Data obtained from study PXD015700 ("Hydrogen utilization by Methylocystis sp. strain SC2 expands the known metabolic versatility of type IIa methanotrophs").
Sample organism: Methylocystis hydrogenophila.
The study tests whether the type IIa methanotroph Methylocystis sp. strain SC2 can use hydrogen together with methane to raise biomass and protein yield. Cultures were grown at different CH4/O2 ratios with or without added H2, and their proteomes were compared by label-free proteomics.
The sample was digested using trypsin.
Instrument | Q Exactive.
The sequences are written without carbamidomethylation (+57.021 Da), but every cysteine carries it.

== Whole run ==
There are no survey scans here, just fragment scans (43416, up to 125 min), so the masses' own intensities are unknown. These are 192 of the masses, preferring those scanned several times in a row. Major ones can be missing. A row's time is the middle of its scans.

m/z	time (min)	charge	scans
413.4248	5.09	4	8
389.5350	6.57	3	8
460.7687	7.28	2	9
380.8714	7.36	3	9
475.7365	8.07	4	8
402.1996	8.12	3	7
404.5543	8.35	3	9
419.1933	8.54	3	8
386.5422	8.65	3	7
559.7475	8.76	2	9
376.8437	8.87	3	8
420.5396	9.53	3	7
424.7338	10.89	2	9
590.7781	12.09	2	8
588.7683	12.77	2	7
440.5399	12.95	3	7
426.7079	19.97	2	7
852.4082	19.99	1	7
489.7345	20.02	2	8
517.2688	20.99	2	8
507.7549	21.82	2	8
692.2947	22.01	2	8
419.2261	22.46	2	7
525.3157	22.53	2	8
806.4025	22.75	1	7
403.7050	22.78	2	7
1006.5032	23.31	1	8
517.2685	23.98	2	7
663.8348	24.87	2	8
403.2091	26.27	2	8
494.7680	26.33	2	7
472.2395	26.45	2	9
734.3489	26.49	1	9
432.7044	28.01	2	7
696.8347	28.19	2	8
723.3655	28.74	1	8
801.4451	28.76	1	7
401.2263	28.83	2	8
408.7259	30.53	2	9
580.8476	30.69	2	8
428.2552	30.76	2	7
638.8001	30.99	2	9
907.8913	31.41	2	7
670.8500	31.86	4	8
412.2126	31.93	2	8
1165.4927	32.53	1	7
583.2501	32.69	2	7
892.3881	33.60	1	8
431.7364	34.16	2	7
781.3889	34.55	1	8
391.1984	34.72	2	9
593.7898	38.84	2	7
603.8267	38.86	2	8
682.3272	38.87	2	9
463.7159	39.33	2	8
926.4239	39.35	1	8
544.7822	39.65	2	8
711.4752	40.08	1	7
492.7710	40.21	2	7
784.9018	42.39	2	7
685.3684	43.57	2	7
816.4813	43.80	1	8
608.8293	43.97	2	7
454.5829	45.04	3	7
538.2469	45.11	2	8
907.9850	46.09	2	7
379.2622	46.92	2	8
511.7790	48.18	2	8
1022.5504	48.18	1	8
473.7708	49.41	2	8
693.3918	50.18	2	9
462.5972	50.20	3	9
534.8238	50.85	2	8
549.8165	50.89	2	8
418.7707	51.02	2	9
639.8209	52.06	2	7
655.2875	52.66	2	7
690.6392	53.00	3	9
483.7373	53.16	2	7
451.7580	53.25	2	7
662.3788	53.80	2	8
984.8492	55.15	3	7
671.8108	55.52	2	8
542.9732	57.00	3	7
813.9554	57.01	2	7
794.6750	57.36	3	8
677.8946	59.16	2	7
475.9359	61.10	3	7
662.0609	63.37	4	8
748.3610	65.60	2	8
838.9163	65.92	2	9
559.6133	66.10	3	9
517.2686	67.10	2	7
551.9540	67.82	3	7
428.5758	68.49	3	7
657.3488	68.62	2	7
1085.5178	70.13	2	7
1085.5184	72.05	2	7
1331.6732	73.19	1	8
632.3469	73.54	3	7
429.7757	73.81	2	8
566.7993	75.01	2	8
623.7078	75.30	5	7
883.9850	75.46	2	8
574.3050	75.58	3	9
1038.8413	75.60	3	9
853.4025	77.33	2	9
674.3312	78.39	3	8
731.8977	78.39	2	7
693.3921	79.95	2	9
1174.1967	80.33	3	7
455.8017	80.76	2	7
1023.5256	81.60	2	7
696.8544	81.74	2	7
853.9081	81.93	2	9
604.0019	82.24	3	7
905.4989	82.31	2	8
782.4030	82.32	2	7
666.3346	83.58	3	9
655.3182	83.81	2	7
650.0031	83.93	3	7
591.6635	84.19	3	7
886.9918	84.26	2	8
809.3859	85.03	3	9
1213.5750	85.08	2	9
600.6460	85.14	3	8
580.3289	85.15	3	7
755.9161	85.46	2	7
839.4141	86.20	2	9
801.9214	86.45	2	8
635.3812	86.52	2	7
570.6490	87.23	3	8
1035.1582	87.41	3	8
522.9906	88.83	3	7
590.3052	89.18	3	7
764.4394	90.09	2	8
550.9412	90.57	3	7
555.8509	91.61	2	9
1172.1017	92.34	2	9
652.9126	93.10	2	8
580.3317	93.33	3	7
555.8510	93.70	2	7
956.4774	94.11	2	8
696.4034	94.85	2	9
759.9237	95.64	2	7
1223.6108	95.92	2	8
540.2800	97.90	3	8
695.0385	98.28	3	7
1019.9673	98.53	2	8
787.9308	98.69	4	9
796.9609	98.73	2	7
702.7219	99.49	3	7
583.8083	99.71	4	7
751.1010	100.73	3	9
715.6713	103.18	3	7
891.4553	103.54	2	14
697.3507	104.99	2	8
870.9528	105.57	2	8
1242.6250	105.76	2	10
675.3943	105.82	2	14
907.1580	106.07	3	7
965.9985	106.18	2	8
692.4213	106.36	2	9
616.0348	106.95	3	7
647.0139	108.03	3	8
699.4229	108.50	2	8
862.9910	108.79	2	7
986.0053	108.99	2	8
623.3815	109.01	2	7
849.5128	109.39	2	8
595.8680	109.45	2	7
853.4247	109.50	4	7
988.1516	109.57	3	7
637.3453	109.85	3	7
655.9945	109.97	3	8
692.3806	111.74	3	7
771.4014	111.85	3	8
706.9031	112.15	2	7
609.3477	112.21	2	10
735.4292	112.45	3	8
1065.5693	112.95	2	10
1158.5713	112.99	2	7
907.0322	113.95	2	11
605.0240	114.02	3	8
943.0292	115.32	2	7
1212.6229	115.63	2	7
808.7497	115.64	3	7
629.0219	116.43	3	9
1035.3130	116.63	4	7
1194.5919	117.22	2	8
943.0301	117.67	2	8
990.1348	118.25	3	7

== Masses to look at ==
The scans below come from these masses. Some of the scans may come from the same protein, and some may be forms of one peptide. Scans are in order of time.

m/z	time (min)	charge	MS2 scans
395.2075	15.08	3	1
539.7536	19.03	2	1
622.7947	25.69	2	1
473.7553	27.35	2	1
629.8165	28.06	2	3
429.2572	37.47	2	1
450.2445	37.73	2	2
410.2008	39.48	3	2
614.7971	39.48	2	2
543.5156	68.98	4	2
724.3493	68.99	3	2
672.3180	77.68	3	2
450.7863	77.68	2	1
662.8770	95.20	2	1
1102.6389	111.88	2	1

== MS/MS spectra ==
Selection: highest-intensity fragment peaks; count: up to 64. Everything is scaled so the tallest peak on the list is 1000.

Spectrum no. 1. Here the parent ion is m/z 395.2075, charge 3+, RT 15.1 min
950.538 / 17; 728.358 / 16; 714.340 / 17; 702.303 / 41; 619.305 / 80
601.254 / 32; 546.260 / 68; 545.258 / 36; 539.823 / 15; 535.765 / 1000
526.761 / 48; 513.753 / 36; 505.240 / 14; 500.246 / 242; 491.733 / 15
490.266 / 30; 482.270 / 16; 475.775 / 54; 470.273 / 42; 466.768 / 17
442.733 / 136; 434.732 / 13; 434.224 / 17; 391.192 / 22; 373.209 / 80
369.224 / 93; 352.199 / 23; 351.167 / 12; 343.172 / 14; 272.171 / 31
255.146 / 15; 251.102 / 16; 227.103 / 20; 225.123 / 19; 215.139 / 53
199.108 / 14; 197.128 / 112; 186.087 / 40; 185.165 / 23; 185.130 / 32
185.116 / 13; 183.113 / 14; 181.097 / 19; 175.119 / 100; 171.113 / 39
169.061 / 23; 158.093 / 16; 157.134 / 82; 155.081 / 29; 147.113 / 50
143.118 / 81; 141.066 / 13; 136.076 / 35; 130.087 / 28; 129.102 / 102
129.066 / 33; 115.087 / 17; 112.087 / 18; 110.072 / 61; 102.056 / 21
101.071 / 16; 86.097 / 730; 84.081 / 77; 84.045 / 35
Putative peptide: IADREETPPR
Certainty: 0.99
Protein: Cation-transporting P-type ATPase (EHO51_12475, A0A3G8M9E1, Methylocystis rosea)
What each peak is:
mz,ion
84.045,E-H2O immonium
86.097,L/I immonium
102.056,E immonium
112.087,R-NH3 immonium
157.134,a2
158.093,y1-NH3
171.113,internal TP-CO
175.119,y1
181.097,internal TP-H2O
185.116,y3 2+
185.130,b2
199.108,internal TP
255.146,y2-NH3
272.171,y2
343.172,internal ADR
352.199,y3-NH3
369.224,y3
434.224,y7-NH3 2+
442.733,y7 2+
470.273,y4
491.733,y8-NH3 2+
500.246,y8 2+
526.761,y9-H2O 2+
535.765,y9 2+
714.340,b6
728.358,y6

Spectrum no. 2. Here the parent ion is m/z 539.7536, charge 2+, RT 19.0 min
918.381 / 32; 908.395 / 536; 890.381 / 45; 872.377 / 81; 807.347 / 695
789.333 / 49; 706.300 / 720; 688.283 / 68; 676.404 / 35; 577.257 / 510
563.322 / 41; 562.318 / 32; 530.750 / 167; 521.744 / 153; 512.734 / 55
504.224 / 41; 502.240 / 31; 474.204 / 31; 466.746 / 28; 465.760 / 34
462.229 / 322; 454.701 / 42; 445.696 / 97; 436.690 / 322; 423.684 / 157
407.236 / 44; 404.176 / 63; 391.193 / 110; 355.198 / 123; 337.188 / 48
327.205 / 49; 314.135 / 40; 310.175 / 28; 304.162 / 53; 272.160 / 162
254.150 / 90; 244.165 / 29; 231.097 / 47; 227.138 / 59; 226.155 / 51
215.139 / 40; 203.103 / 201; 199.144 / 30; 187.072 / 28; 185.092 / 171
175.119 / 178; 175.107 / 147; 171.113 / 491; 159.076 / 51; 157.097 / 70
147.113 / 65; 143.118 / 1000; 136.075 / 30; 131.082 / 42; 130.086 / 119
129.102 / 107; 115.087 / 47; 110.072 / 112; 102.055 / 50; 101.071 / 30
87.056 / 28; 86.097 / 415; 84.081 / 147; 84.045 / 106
Putative peptide: GLTTEDASER
Certainty: 0.99
Protein: a variant or close relative of Cation-transporting P-type ATPase (EHO51_12475, A0A3G8M9E1, Methylocystis rosea)
What each peak is:
mz,ion
84.045,E-H2O immonium
86.097,L/I immonium
102.055,E immonium
131.082,internal AS-CO
143.118,a2
159.076,internal AS
171.113,b2
175.107,internal TT-CO
175.119,y1
185.092,internal TT-H2O
187.072,internal DA
203.103,internal TT
215.139,internal LT
231.097,internal TE
244.165,a3
254.150,b3-H2O
272.160,b3
304.162,y2
355.198,b4-H2O
391.193,y3
404.176,y7 2+
445.696,y8-H2O 2+
454.701,y8 2+
462.229,y4
502.240,y9-H2O 2+
530.750,precursor-H2O 2+
577.257,y5
688.283,y6-H2O
706.300,y6
789.333,y7-H2O
807.347,y7
890.381,y8-H2O
908.395,y8

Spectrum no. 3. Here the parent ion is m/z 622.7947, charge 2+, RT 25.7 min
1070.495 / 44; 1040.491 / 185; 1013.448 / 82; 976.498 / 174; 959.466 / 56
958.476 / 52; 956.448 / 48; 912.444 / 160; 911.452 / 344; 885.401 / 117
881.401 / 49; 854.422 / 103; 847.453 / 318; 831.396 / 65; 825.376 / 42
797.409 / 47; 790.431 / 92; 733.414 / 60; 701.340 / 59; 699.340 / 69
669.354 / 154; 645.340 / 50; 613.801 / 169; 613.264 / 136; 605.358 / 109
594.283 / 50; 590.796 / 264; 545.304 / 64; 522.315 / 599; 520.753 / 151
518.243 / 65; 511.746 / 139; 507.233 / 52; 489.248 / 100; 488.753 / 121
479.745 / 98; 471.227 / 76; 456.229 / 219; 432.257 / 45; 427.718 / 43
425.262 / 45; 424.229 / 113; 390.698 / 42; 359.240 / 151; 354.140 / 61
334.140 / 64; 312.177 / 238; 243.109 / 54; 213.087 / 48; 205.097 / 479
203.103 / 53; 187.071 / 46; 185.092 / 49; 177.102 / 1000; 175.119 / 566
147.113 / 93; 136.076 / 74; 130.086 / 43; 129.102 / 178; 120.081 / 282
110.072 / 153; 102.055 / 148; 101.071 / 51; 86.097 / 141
Putative peptide: GFEGGQM[+15.9949]PLHR
Certainty: 0.99
Protein: Large ribosomal subunit protein uL15 (rplO, A0A3G8M8G3, Methylocystis rosea)
What each peak is:
mz,ion
86.097,L/I immonium
101.071,Q immonium
102.055,E immonium
110.072,H immonium
120.081,F immonium
175.119,y1
177.102,a2
187.071,internal EG
205.097,b2
243.109,internal GGQ
312.177,y2
334.140,b3
390.698,y6-NH3 2+
424.229,y8-CH4SO 2+
425.262,y3
427.718,y7 2+
456.229,y8 2+
488.753,y9-CH4SO 2+
511.746,y9-H2O 2+
520.753,y9 2+
522.315,y4
590.796,precursor-CH4SO 2+
594.283,y10 2+
669.354,y5
733.414,y6-CH4SO
790.431,y7-CH4SO
797.409,y6
847.453,y8-CH4SO
854.422,y7
911.452,y8
976.498,y9-CH4SO
1040.491,y9

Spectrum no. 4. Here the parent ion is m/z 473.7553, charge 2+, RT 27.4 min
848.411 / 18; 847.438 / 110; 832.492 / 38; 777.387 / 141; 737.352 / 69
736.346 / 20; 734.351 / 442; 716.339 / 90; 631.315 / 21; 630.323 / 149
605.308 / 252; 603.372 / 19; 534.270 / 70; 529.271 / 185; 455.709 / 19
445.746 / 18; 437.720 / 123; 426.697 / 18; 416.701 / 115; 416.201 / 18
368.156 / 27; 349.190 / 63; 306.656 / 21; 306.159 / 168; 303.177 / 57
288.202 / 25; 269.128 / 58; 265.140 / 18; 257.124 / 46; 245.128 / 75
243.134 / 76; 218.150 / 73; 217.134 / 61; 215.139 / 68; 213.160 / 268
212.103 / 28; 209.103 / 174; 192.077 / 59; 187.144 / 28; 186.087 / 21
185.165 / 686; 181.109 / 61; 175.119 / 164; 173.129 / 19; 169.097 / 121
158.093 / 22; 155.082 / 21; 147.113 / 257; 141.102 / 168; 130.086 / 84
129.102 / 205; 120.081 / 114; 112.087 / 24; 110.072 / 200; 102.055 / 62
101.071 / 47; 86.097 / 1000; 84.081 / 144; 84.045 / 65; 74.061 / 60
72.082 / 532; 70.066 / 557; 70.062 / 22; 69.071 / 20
Putative peptide: VLEAGQMAK
Certainty: 0.99
Protein: Cation-transporting P-type ATPase (EHO51_12475, A0A3G8M9E1, Methylocystis rosea)
What each peak is:
mz,ion
72.082,V immonium
84.045,E-H2O immonium
84.081,K-NH3 immonium
86.097,L/I immonium
101.071,Q immonium
102.055,E immonium
129.102,y1-H2O
130.086,y1-NH3
147.113,y1
158.093,internal GQ-CO
185.165,a2
186.087,internal GQ
213.160,b2
215.139,internal LE-CO
218.150,y2
243.134,internal LE
257.124,internal AGQ
349.190,y3
534.270,y5
605.308,y6
716.339,y7-H2O
734.351,y7
847.438,y8

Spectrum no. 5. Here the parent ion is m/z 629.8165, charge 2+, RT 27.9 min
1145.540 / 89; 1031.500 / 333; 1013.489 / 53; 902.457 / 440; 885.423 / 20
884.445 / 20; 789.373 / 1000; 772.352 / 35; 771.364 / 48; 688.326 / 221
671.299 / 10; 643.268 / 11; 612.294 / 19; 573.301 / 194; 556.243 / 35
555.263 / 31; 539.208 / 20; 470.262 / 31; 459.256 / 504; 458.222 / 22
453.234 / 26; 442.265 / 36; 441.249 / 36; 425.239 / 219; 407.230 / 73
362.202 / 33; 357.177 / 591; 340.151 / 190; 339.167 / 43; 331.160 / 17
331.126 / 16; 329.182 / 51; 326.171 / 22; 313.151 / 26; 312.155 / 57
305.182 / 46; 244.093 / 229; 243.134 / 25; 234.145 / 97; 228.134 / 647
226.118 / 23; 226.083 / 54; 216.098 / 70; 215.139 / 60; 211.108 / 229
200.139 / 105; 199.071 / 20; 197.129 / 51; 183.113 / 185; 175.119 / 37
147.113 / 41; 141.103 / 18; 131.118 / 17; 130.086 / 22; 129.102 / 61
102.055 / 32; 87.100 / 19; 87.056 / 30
Putative peptide: LNEITDNPGASK
Certainty: 0.99
Protein: Large ribosomal subunit protein uL15 (rplO, A0A3G8M8G3, Methylocystis rosea)
What each peak is:
mz,ion
87.056,N immonium
102.055,E immonium
129.102,y1-H2O
130.086,y1-NH3
147.113,y1
197.129,internal IT-H2O
200.139,a2
211.108,b2-NH3
215.139,internal IT
216.098,internal GAS
226.083,internal NE-H2O
226.118,internal PGA
228.134,b2
234.145,y2
243.134,internal EI
244.093,internal NE
305.182,y3
313.151,internal PGAS
329.182,a3
331.126,internal TDN
339.167,b3-H2O
340.151,b3-NH3
357.177,b3
362.202,y4
441.249,y5-H2O
442.265,a4
453.234,b4-NH3
458.222,internal NEIT
459.256,y5
470.262,b4
573.301,y6
671.299,y7-NH3
688.326,y7
771.364,y8-H2O
772.352,y8-NH3
789.373,y8
884.445,y9-H2O
885.423,y9-NH3
902.457,y9
1013.489,y10-H2O
1031.500,y10
1145.540,y11

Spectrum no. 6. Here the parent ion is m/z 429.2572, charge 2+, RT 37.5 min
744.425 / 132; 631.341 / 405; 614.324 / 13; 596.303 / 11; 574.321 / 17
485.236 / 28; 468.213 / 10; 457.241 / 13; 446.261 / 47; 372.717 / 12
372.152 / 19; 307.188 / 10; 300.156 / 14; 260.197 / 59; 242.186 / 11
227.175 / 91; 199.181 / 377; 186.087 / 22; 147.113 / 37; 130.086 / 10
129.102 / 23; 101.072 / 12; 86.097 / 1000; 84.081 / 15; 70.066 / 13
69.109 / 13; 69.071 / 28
Putative peptide: ILGQGELK
Certainty: 0.99
Protein: Large ribosomal subunit protein uL15 (rplO, A0A3G8M8G3, Methylocystis rosea)
What each peak is:
mz,ion
84.081,K-NH3 immonium
86.097,L/I immonium
101.072,Q immonium
129.102,y1-H2O
130.086,y1-NH3
147.113,y1
186.087,internal GQ
199.181,a2
227.175,b2
242.186,y2-H2O
260.197,y2
300.156,internal GEL
372.152,internal GQGE
372.717,y7 2+
446.261,y4
574.321,y5
631.341,y6
744.425,y7

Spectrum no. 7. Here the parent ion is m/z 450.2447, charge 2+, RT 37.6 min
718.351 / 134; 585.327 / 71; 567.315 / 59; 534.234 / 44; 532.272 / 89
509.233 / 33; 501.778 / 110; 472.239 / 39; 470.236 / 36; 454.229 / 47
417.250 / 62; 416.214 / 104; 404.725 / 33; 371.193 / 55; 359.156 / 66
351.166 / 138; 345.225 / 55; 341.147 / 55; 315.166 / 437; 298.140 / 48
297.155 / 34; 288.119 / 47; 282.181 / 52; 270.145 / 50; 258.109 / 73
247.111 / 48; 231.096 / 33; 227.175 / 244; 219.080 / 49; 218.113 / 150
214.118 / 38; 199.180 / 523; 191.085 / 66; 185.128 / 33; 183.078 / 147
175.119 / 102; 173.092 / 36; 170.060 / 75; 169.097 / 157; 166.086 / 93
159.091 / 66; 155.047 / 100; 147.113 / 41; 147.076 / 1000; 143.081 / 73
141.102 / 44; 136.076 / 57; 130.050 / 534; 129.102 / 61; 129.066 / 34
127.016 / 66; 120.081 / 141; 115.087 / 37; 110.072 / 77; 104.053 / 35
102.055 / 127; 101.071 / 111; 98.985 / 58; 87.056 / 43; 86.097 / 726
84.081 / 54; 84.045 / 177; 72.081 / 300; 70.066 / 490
Putative peptide: LLAGETPAQ
Certainty: 0.99
Protein: Large ribosomal subunit protein uL15 (rplO, A0A3G8M8G3, Methylocystis rosea)
What each peak is:
mz,ion
70.066,P immonium
84.045,E-H2O immonium
86.097,L/I immonium
101.071,Q immonium
102.055,E immonium
129.066,y1-H2O
130.050,y1-NH3
141.102,internal PA-CO
147.076,y1
169.097,internal PA
185.128,internal LA
199.180,a2
218.113,y2
227.175,b2
231.096,internal ET
258.109,internal AGE
270.145,internal TPA
288.119,internal GET
297.155,y3-H2O
298.140,y3-NH3
315.166,y3
359.156,internal AGET
371.193,internal LAGE
416.214,y4
567.315,b6-H2O
585.327,b6

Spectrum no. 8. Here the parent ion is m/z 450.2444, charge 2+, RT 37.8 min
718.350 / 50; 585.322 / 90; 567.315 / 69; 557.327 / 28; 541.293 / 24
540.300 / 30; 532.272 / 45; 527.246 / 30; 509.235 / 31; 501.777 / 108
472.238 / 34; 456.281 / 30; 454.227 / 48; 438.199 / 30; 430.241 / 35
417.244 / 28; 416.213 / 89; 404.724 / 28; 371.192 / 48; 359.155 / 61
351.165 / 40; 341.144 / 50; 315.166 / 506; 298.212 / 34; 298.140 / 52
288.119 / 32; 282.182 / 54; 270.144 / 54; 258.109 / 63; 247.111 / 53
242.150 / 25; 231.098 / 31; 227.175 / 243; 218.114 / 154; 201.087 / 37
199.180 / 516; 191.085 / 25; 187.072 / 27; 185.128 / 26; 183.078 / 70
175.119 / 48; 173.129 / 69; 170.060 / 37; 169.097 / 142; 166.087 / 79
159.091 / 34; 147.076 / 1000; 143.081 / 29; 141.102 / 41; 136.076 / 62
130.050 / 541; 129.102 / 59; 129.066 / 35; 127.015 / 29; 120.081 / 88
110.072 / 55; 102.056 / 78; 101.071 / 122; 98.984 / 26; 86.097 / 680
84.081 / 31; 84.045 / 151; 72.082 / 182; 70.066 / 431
The same precursor as scan 7 and at about the same time. The peaks in common include that scan's b2, b6, y1, y2, y3 and y4.
Putative peptide: LLAGETPAQ
Certainty: 0.99
Protein: Large ribosomal subunit protein uL15 (rplO, A0A3G8M8G3, Methylocystis rosea)
What each peak is:
mz,ion
70.066,P immonium
84.045,E-H2O immonium
86.097,L/I immonium
101.071,Q immonium
102.056,E immonium
129.066,y1-H2O
130.050,y1-NH3
141.102,internal PA-CO
147.076,y1
169.097,internal PA
185.128,internal LA
187.072,internal GE
199.180,a2
201.087,y2-NH3
218.114,y2
227.175,b2
231.098,internal ET
242.150,internal LAG
258.109,internal AGE
270.144,internal TPA
288.119,internal GET
298.140,y3-NH3
298.212,b3
315.166,y3
359.155,internal AGET
371.192,internal LAGE
416.213,y4
527.246,y5-H2O
557.327,a6
567.315,b6-H2O
585.322,b6

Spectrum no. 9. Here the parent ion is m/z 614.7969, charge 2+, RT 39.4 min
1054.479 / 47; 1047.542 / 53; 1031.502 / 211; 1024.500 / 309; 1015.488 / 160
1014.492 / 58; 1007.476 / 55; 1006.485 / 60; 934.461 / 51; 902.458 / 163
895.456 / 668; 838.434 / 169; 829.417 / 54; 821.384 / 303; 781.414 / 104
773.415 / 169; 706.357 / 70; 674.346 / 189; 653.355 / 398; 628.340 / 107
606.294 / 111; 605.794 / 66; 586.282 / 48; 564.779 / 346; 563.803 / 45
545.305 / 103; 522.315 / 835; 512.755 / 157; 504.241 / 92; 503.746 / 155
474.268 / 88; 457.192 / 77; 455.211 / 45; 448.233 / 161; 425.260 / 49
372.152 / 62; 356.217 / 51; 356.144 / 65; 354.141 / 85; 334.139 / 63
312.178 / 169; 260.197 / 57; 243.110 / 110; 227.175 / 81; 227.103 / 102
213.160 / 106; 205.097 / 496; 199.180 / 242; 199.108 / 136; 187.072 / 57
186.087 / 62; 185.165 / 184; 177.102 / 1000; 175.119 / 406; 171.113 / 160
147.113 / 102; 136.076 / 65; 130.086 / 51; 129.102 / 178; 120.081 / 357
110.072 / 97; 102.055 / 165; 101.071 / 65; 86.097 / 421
Against scan 3, the neutral mass is about 16.00 Da lighter. Recurring here: scan 3's b2, b3, y1, y2, y3 and y4. Moved by the same mass, divided by the ion's charge: that scan's y5 to 653.355, y6 to 781.414, y7 to 838.434, y8 to 895.456, y8 2+ to 448.233.
Putative peptide: GFEGGQMPLHR
Certainty: 0.99
Protein: Large ribosomal subunit protein uL15 (rplO, A0A3G8M8G3, Methylocystis rosea)
What each peak is:
mz,ion
86.097,L/I immonium
101.071,Q immonium
102.055,E immonium
110.072,H immonium
120.081,F immonium
175.119,y1
177.102,a2
186.087,internal GQ
187.072,internal EG
205.097,b2
243.110,internal GGQ
312.178,y2
334.139,b3
372.152,internal EGGQ
425.260,y3
448.233,y8 2+
503.746,y9-H2O 2+
504.241,y9-NH3 2+
512.755,y9 2+
522.315,y4
586.282,y10 2+
605.794,precursor-H2O 2+
653.355,y5
781.414,y6
838.434,y7
895.456,y8
1006.485,y9-H2O
1007.476,y9-NH3
1024.500,y9
1054.479,b10

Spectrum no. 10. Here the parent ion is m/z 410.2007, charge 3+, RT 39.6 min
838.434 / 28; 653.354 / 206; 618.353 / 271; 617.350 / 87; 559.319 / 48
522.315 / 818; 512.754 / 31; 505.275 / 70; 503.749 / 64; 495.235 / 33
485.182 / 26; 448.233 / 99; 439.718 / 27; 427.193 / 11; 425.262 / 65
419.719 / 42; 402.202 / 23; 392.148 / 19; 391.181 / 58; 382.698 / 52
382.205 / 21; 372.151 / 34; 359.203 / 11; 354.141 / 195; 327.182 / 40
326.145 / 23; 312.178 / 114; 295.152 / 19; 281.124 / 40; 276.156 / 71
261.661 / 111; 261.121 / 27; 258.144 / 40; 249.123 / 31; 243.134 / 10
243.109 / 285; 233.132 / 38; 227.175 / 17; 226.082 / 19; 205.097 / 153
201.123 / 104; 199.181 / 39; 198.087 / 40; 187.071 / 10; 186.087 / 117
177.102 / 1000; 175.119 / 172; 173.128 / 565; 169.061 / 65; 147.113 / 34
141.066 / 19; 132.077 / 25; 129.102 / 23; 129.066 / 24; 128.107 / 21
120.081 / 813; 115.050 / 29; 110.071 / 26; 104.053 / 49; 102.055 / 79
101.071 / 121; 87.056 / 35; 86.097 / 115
The same neutral mass as scan 9, in a different charge state and at about the same time. Recurring here: scan 9's y1, y2, y3, y4, y5, y7, y8 2+ and y9 2+.
Putative peptide: GFEGGQMPLHR
Certainty: 0.99
Protein: Large ribosomal subunit protein uL15 (rplO, A0A3G8M8G3, Methylocystis rosea)
What each peak is:
mz,ion
86.097,L/I immonium
87.056,internal GG-CO
101.071,Q immonium
102.055,E immonium
104.053,M immonium
110.071,H immonium
115.050,internal GG
120.081,F immonium
169.061,internal EG-H2O
175.119,y1
177.102,a2
186.087,internal GQ
187.071,internal EG
205.097,b2
243.109,internal GGQ
261.661,y4 2+
295.152,y2-NH3
312.178,y2
327.182,y5 2+
372.151,internal EGGQ
382.698,y6-NH3 2+
419.719,y7 2+
425.262,y3
439.718,y8-NH3 2+
448.233,y8 2+
503.749,y9-H2O 2+
512.754,y9 2+
522.315,y4
653.354,y5
838.434,y7

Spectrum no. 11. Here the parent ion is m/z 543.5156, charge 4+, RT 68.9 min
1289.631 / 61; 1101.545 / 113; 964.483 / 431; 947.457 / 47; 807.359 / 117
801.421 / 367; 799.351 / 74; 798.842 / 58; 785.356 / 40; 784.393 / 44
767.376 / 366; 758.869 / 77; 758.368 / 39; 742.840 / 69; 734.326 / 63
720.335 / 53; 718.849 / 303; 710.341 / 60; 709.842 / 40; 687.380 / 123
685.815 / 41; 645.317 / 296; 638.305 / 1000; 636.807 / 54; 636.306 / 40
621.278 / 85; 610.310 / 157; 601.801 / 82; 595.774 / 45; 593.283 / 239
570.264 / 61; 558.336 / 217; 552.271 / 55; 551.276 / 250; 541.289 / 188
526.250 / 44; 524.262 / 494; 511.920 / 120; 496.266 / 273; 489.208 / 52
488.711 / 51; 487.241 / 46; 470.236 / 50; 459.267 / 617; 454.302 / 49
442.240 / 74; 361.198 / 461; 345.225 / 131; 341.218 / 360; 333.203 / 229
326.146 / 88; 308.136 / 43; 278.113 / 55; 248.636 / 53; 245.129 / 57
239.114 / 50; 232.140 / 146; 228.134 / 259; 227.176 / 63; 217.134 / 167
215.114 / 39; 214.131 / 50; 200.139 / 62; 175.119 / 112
Putative peptide: RGFYNPFSTHYNEVNLGR
Certainty: 0.99
Protein: Large ribosomal subunit protein uL15 (rplO, A0A3G8M8G3, Methylocystis rosea)
What each peak is:
mz,ion
175.119,y1
200.139,internal NL-CO
214.131,b2
215.114,y2-NH3
217.134,internal PF-CO
228.134,internal NL
232.140,y2
239.114,internal TH
245.129,internal PF
278.113,internal YN
308.136,internal STH-H2O
326.146,internal STH
333.203,a3
345.225,y3
361.198,b3
442.240,y4-NH3
459.267,y4
489.208,internal STHY
496.266,a4
511.920,y13 3+
524.262,b4
551.276,y9 2+
558.336,y5
570.264,internal PFSTH
593.283,y10-NH3 2+
595.774,b10-NH3 2+
601.801,y10 2+
610.310,a5
621.278,b5-NH3
636.306,y11-H2O 2+
636.807,y11-NH3 2+
638.305,b5
645.317,y11 2+
685.815,b11 2+
687.380,y6
709.842,y12-H2O 2+
710.341,y12-NH3 2+
718.849,y12 2+
734.326,b12-NH3 2+
742.840,b12 2+
758.368,y13-H2O 2+
758.869,y13-NH3 2+
767.376,y13 2+
784.393,y7-NH3
798.842,b13-NH3 2+
801.421,y7
807.359,b13 2+
947.457,y8-NH3
964.483,y8
1101.545,y9
1289.631,y11

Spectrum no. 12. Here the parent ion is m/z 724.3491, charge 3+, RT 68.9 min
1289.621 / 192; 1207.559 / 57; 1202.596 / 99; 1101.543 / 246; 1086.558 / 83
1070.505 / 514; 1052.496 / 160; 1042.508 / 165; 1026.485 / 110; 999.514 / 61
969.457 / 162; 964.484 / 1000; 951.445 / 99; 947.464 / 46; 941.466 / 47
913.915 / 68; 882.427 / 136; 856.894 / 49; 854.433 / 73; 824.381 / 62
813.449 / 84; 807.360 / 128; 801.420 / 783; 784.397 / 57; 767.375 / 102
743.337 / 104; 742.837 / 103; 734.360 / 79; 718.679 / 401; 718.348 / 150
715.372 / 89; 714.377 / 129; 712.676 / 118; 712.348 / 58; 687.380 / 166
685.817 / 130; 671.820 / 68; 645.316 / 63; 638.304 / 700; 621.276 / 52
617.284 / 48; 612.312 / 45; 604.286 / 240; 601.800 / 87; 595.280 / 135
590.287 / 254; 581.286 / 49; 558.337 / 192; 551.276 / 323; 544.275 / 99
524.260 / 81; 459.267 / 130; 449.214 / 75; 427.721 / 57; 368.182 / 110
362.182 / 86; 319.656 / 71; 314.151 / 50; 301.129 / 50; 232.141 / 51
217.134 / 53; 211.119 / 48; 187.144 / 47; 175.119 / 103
Same neutral mass as scan 11, in a different charge state and at about the same time. The peaks in common include scan 11's y7, y8, y9, y9 2+, y10 2+, y11, y11 2+ and y13 2+.
Putative peptide: RGFYNPFSTHYNEVNLGR
Certainty: 0.99
Protein: Large ribosomal subunit protein uL15 (rplO, A0A3G8M8G3, Methylocystis rosea)
What each peak is:
mz,ion
175.119,y1
232.141,y2
301.129,internal HY
319.656,b5 2+
368.182,b6 2+
459.267,y4
524.260,b4
551.276,y9 2+
558.337,y5
595.280,b10-H2O 2+
601.800,y10 2+
604.286,b10 2+
621.276,b5-NH3
638.304,b5
645.316,y11 2+
685.817,b11 2+
687.380,y6
718.348,precursor-H2O 3+
718.679,precursor-NH3 3+
742.837,b12 2+
743.337,b12 2+ 13C
767.375,y13 2+
784.397,y7-NH3
801.420,y7
807.360,b13 2+
854.433,a7
856.894,b14 2+
882.427,b7
913.915,b15 2+
941.466,a8
947.464,y8-NH3
951.445,b8-H2O
964.484,y8
969.457,b8
1042.508,a9
1052.496,b9-H2O
1070.505,b9
1101.543,y9
1202.596,y10
1207.559,b10
1289.621,y11

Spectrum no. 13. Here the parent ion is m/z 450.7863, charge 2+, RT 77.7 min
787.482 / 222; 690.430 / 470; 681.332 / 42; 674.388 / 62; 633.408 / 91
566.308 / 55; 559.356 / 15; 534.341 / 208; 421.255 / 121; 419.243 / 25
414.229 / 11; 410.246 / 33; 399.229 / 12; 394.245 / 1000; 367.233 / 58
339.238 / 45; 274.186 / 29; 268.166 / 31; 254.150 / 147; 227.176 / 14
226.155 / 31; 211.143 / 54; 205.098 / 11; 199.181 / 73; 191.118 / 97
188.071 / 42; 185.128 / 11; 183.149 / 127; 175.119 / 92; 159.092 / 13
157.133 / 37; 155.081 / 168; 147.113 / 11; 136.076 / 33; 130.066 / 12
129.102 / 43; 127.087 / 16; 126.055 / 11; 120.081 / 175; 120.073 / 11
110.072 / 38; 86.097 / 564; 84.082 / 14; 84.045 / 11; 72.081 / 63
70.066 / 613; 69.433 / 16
Putative peptide: LPGVLFVR
Certainty: 0.99
Protein: Cation-transporting P-type ATPase (EHO51_12475, A0A3G8M9E1, Methylocystis rosea)
What each peak is:
mz,ion
70.066,P immonium
72.081,V immonium
86.097,L/I immonium
120.081,F immonium
127.087,internal PG-CO
155.081,internal PG
175.119,y1
183.149,a2
211.143,b2
254.150,internal PGV
268.166,b3
274.186,y2
339.238,a4
367.233,b4
394.245,y7 2+
421.255,y3
534.341,y4
633.408,y5
690.430,y6
787.482,y7

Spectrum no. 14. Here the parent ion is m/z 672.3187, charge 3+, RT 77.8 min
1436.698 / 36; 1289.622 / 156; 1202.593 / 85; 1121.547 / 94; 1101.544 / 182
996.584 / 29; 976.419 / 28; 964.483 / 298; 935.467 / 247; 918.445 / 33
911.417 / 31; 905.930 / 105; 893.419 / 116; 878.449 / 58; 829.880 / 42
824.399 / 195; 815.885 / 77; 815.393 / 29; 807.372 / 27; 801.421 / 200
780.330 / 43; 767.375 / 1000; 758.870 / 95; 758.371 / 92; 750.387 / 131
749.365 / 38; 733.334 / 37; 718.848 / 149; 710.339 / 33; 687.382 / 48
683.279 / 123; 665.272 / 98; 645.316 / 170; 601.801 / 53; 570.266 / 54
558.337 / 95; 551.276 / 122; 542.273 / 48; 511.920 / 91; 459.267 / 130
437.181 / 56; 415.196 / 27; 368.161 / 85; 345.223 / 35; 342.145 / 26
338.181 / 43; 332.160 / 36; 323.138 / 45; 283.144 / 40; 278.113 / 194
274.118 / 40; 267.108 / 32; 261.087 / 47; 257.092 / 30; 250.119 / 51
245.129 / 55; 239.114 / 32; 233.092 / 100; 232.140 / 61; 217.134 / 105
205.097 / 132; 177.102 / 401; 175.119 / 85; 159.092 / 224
Compared with scan 12, the neutral mass is about 156.09 Da lighter. The peaks in common include that scan's y8, y9, y9 2+, y10, y10 2+, y11, y11 2+ and y13 2+. Shifted by that mass: that scan's b4 to 368.161 (b3 here).
Putative peptide: GFYNPFSTHYNEVNLGR
Certainty: 0.99
Protein: Large ribosomal subunit protein uL15 (rplO, A0A3G8M8G3, Methylocystis rosea)
What each peak is:
mz,ion
175.119,y1
177.102,a2
205.097,b2
217.134,internal PF-CO
232.140,y2
239.114,internal TH
245.129,internal PF
250.119,internal YN-CO
278.113,internal YN
332.160,internal PFS
345.223,y3
368.161,b3
459.267,y4
542.273,y9-H2O 2+
551.276,y9 2+
558.337,y5
570.266,internal PFSTH
601.801,y10 2+
645.316,y11 2+
687.382,y6
710.339,y12-NH3 2+
718.848,y12 2+
733.334,internal PFSTHY
758.371,y13-H2O 2+
758.870,y13-NH3 2+
767.375,y13 2+
801.421,y7
815.393,y14-H2O 2+
815.885,y14-NH3 2+
824.399,y14 2+
905.930,y15 2+
964.483,y8
1101.544,y9
1202.593,y10
1289.622,y11
1436.698,y12
Likely co-fragmented peptide: EHGMLDPLWGQGNQIYR, charge 3, m/z 671.99; its peaks: b2 267.108, y2 338.181, b6 683.279, y6 750.387, b7 780.330, y7 878.449, b8 893.419, y8 935.467, y9 1121.547

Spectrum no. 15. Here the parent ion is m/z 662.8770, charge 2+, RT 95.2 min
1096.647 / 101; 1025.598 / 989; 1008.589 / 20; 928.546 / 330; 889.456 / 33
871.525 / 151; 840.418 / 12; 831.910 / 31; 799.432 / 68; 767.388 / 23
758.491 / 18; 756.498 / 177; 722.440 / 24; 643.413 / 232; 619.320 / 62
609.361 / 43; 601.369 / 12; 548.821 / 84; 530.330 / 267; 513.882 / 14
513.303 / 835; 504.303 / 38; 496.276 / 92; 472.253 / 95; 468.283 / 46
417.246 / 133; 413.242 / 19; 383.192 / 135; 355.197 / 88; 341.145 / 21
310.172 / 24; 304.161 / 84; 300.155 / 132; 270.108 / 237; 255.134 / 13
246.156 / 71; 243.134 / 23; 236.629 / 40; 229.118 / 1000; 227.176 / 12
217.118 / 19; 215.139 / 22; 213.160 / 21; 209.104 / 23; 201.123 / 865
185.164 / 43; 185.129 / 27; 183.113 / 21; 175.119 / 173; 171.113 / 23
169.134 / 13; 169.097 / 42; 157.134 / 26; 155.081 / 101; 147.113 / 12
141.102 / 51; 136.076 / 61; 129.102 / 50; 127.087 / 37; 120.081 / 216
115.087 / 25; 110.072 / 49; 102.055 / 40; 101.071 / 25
Putative peptide: DLAPGDLLLIER
Certainty: 0.99
Protein: Cation-transporting P-type ATPase (EHO51_12475, A0A3G8M9E1, Methylocystis rosea)
What each peak is:
mz,ion
102.055,E immonium
127.087,internal PG-CO
141.102,internal AP-CO
155.081,internal PG
157.134,internal LA-CO
169.097,internal AP
175.119,y1
185.129,internal LA
201.123,a2
215.139,internal IE-CO
227.176,internal LL
229.118,b2
243.134,internal IE
270.108,internal PGD
300.155,b3
304.161,y2
341.145,internal APGD
383.192,internal PGDL
417.246,y3
496.276,internal PGDLL
513.303,y9 2+
530.330,y4
548.821,y10 2+
609.361,internal PGDLLL
643.413,y5
756.498,y6
871.525,y7
928.546,y8
1025.598,y9

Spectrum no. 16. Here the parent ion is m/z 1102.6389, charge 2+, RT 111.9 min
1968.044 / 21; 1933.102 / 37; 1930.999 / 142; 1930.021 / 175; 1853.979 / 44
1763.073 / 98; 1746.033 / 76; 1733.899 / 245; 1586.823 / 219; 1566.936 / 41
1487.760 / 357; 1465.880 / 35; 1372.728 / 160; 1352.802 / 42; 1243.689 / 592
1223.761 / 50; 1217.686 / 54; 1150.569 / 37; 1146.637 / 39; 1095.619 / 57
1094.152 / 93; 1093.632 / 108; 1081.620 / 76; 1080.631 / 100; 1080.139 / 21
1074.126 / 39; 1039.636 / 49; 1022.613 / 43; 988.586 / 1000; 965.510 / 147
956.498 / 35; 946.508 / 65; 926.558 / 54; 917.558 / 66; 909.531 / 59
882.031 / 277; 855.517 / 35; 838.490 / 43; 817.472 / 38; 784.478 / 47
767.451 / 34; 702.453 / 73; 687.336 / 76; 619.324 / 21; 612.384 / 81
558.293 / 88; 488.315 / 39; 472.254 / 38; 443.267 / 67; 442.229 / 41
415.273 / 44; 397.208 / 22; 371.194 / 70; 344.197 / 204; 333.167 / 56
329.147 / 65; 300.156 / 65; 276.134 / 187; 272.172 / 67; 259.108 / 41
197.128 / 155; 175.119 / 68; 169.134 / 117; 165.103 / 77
Putative peptide: LDAAAPVTIEALLAAGVVTRPR
Certainty: 0.98
Protein: Large ribosomal subunit protein uL15 (rplO, A0A3G8M8G3, Methylocystis rosea)
What each peak is:
mz,ion
175.119,y1
272.172,y2
300.156,b3
329.147,internal DAAA
371.194,b4
442.229,b5
612.384,y12 2+
767.451,y7-NH3
784.478,y7
838.490,y8-NH3
855.517,y8
882.031,y17 2+
909.531,y9-NH3
917.558,y18 2+
926.558,y9
988.586,y20 2+
1022.613,y10-NH3
1039.636,y10
1093.632,precursor-H2O 2+
1223.761,y12
1352.802,y13
1465.880,y14
1566.936,y15
1746.033,y17-NH3
1933.102,b20
Likely co-fragmented peptide: FQPVFVDEPTVEDTISILR, charge 2, m/z 1103.07; its peaks: b2 276.134, b4 472.254, b5 619.324, y6 702.453, y10 1146.637, y11 1243.689, y12 1372.728, y13 1487.760, y14 1586.823, y15 1733.899, y17 1930.021

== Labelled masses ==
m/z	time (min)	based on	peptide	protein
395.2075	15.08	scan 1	IADREETPPR	Cation-transporting P-type ATPase (A0A3G8M9E1)
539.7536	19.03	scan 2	GLTTEDASER	a variant or close relative of Cation-transporting P-type ATPase (A0A3G8M9E1)
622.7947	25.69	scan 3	GFEGGQM[+15.9949]PLHR	rplO
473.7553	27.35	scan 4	VLEAGQMAK	Cation-transporting P-type ATPase (A0A3G8M9E1)
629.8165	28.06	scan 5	LNEITDNPGASK	rplO
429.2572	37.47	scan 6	ILGQGELK	rplO
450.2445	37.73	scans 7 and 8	LLAGETPAQ	rplO
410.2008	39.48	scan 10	GFEGGQMPLHR	rplO
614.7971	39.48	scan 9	GFEGGQMPLHR	rplO
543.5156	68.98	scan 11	RGFYNPFSTHYNEVNLGR	rplO
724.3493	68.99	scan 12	RGFYNPFSTHYNEVNLGR	rplO
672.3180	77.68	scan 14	GFYNPFSTHYNEVNLGR	rplO
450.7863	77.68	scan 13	LPGVLFVR	Cation-transporting P-type ATPase (A0A3G8M9E1)
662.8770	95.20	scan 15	DLAPGDLLLIER	Cation-transporting P-type ATPase (A0A3G8M9E1)
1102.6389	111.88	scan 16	LDAAAPVTIEALLAAGVVTRPR	rplO

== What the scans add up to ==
- Scans 1, 2, 4, 13 and 15: 5 peptides of Cation-transporting P-type ATPase (EHO51_12475, A0A3G8M9E1, Methylocystis rosea) or of its close relatives.
- Scans 3, 5, 6, 7, 8, 9, 10, 11, 12, 14 and 16: 7 peptides of Large ribosomal subunit protein uL15 (rplO, A0A3G8M8G3, Methylocystis rosea). These scans cover residues 3-14, 48-58, 63-80, 90-111, 116-123 and 150-158 of its 158 residues.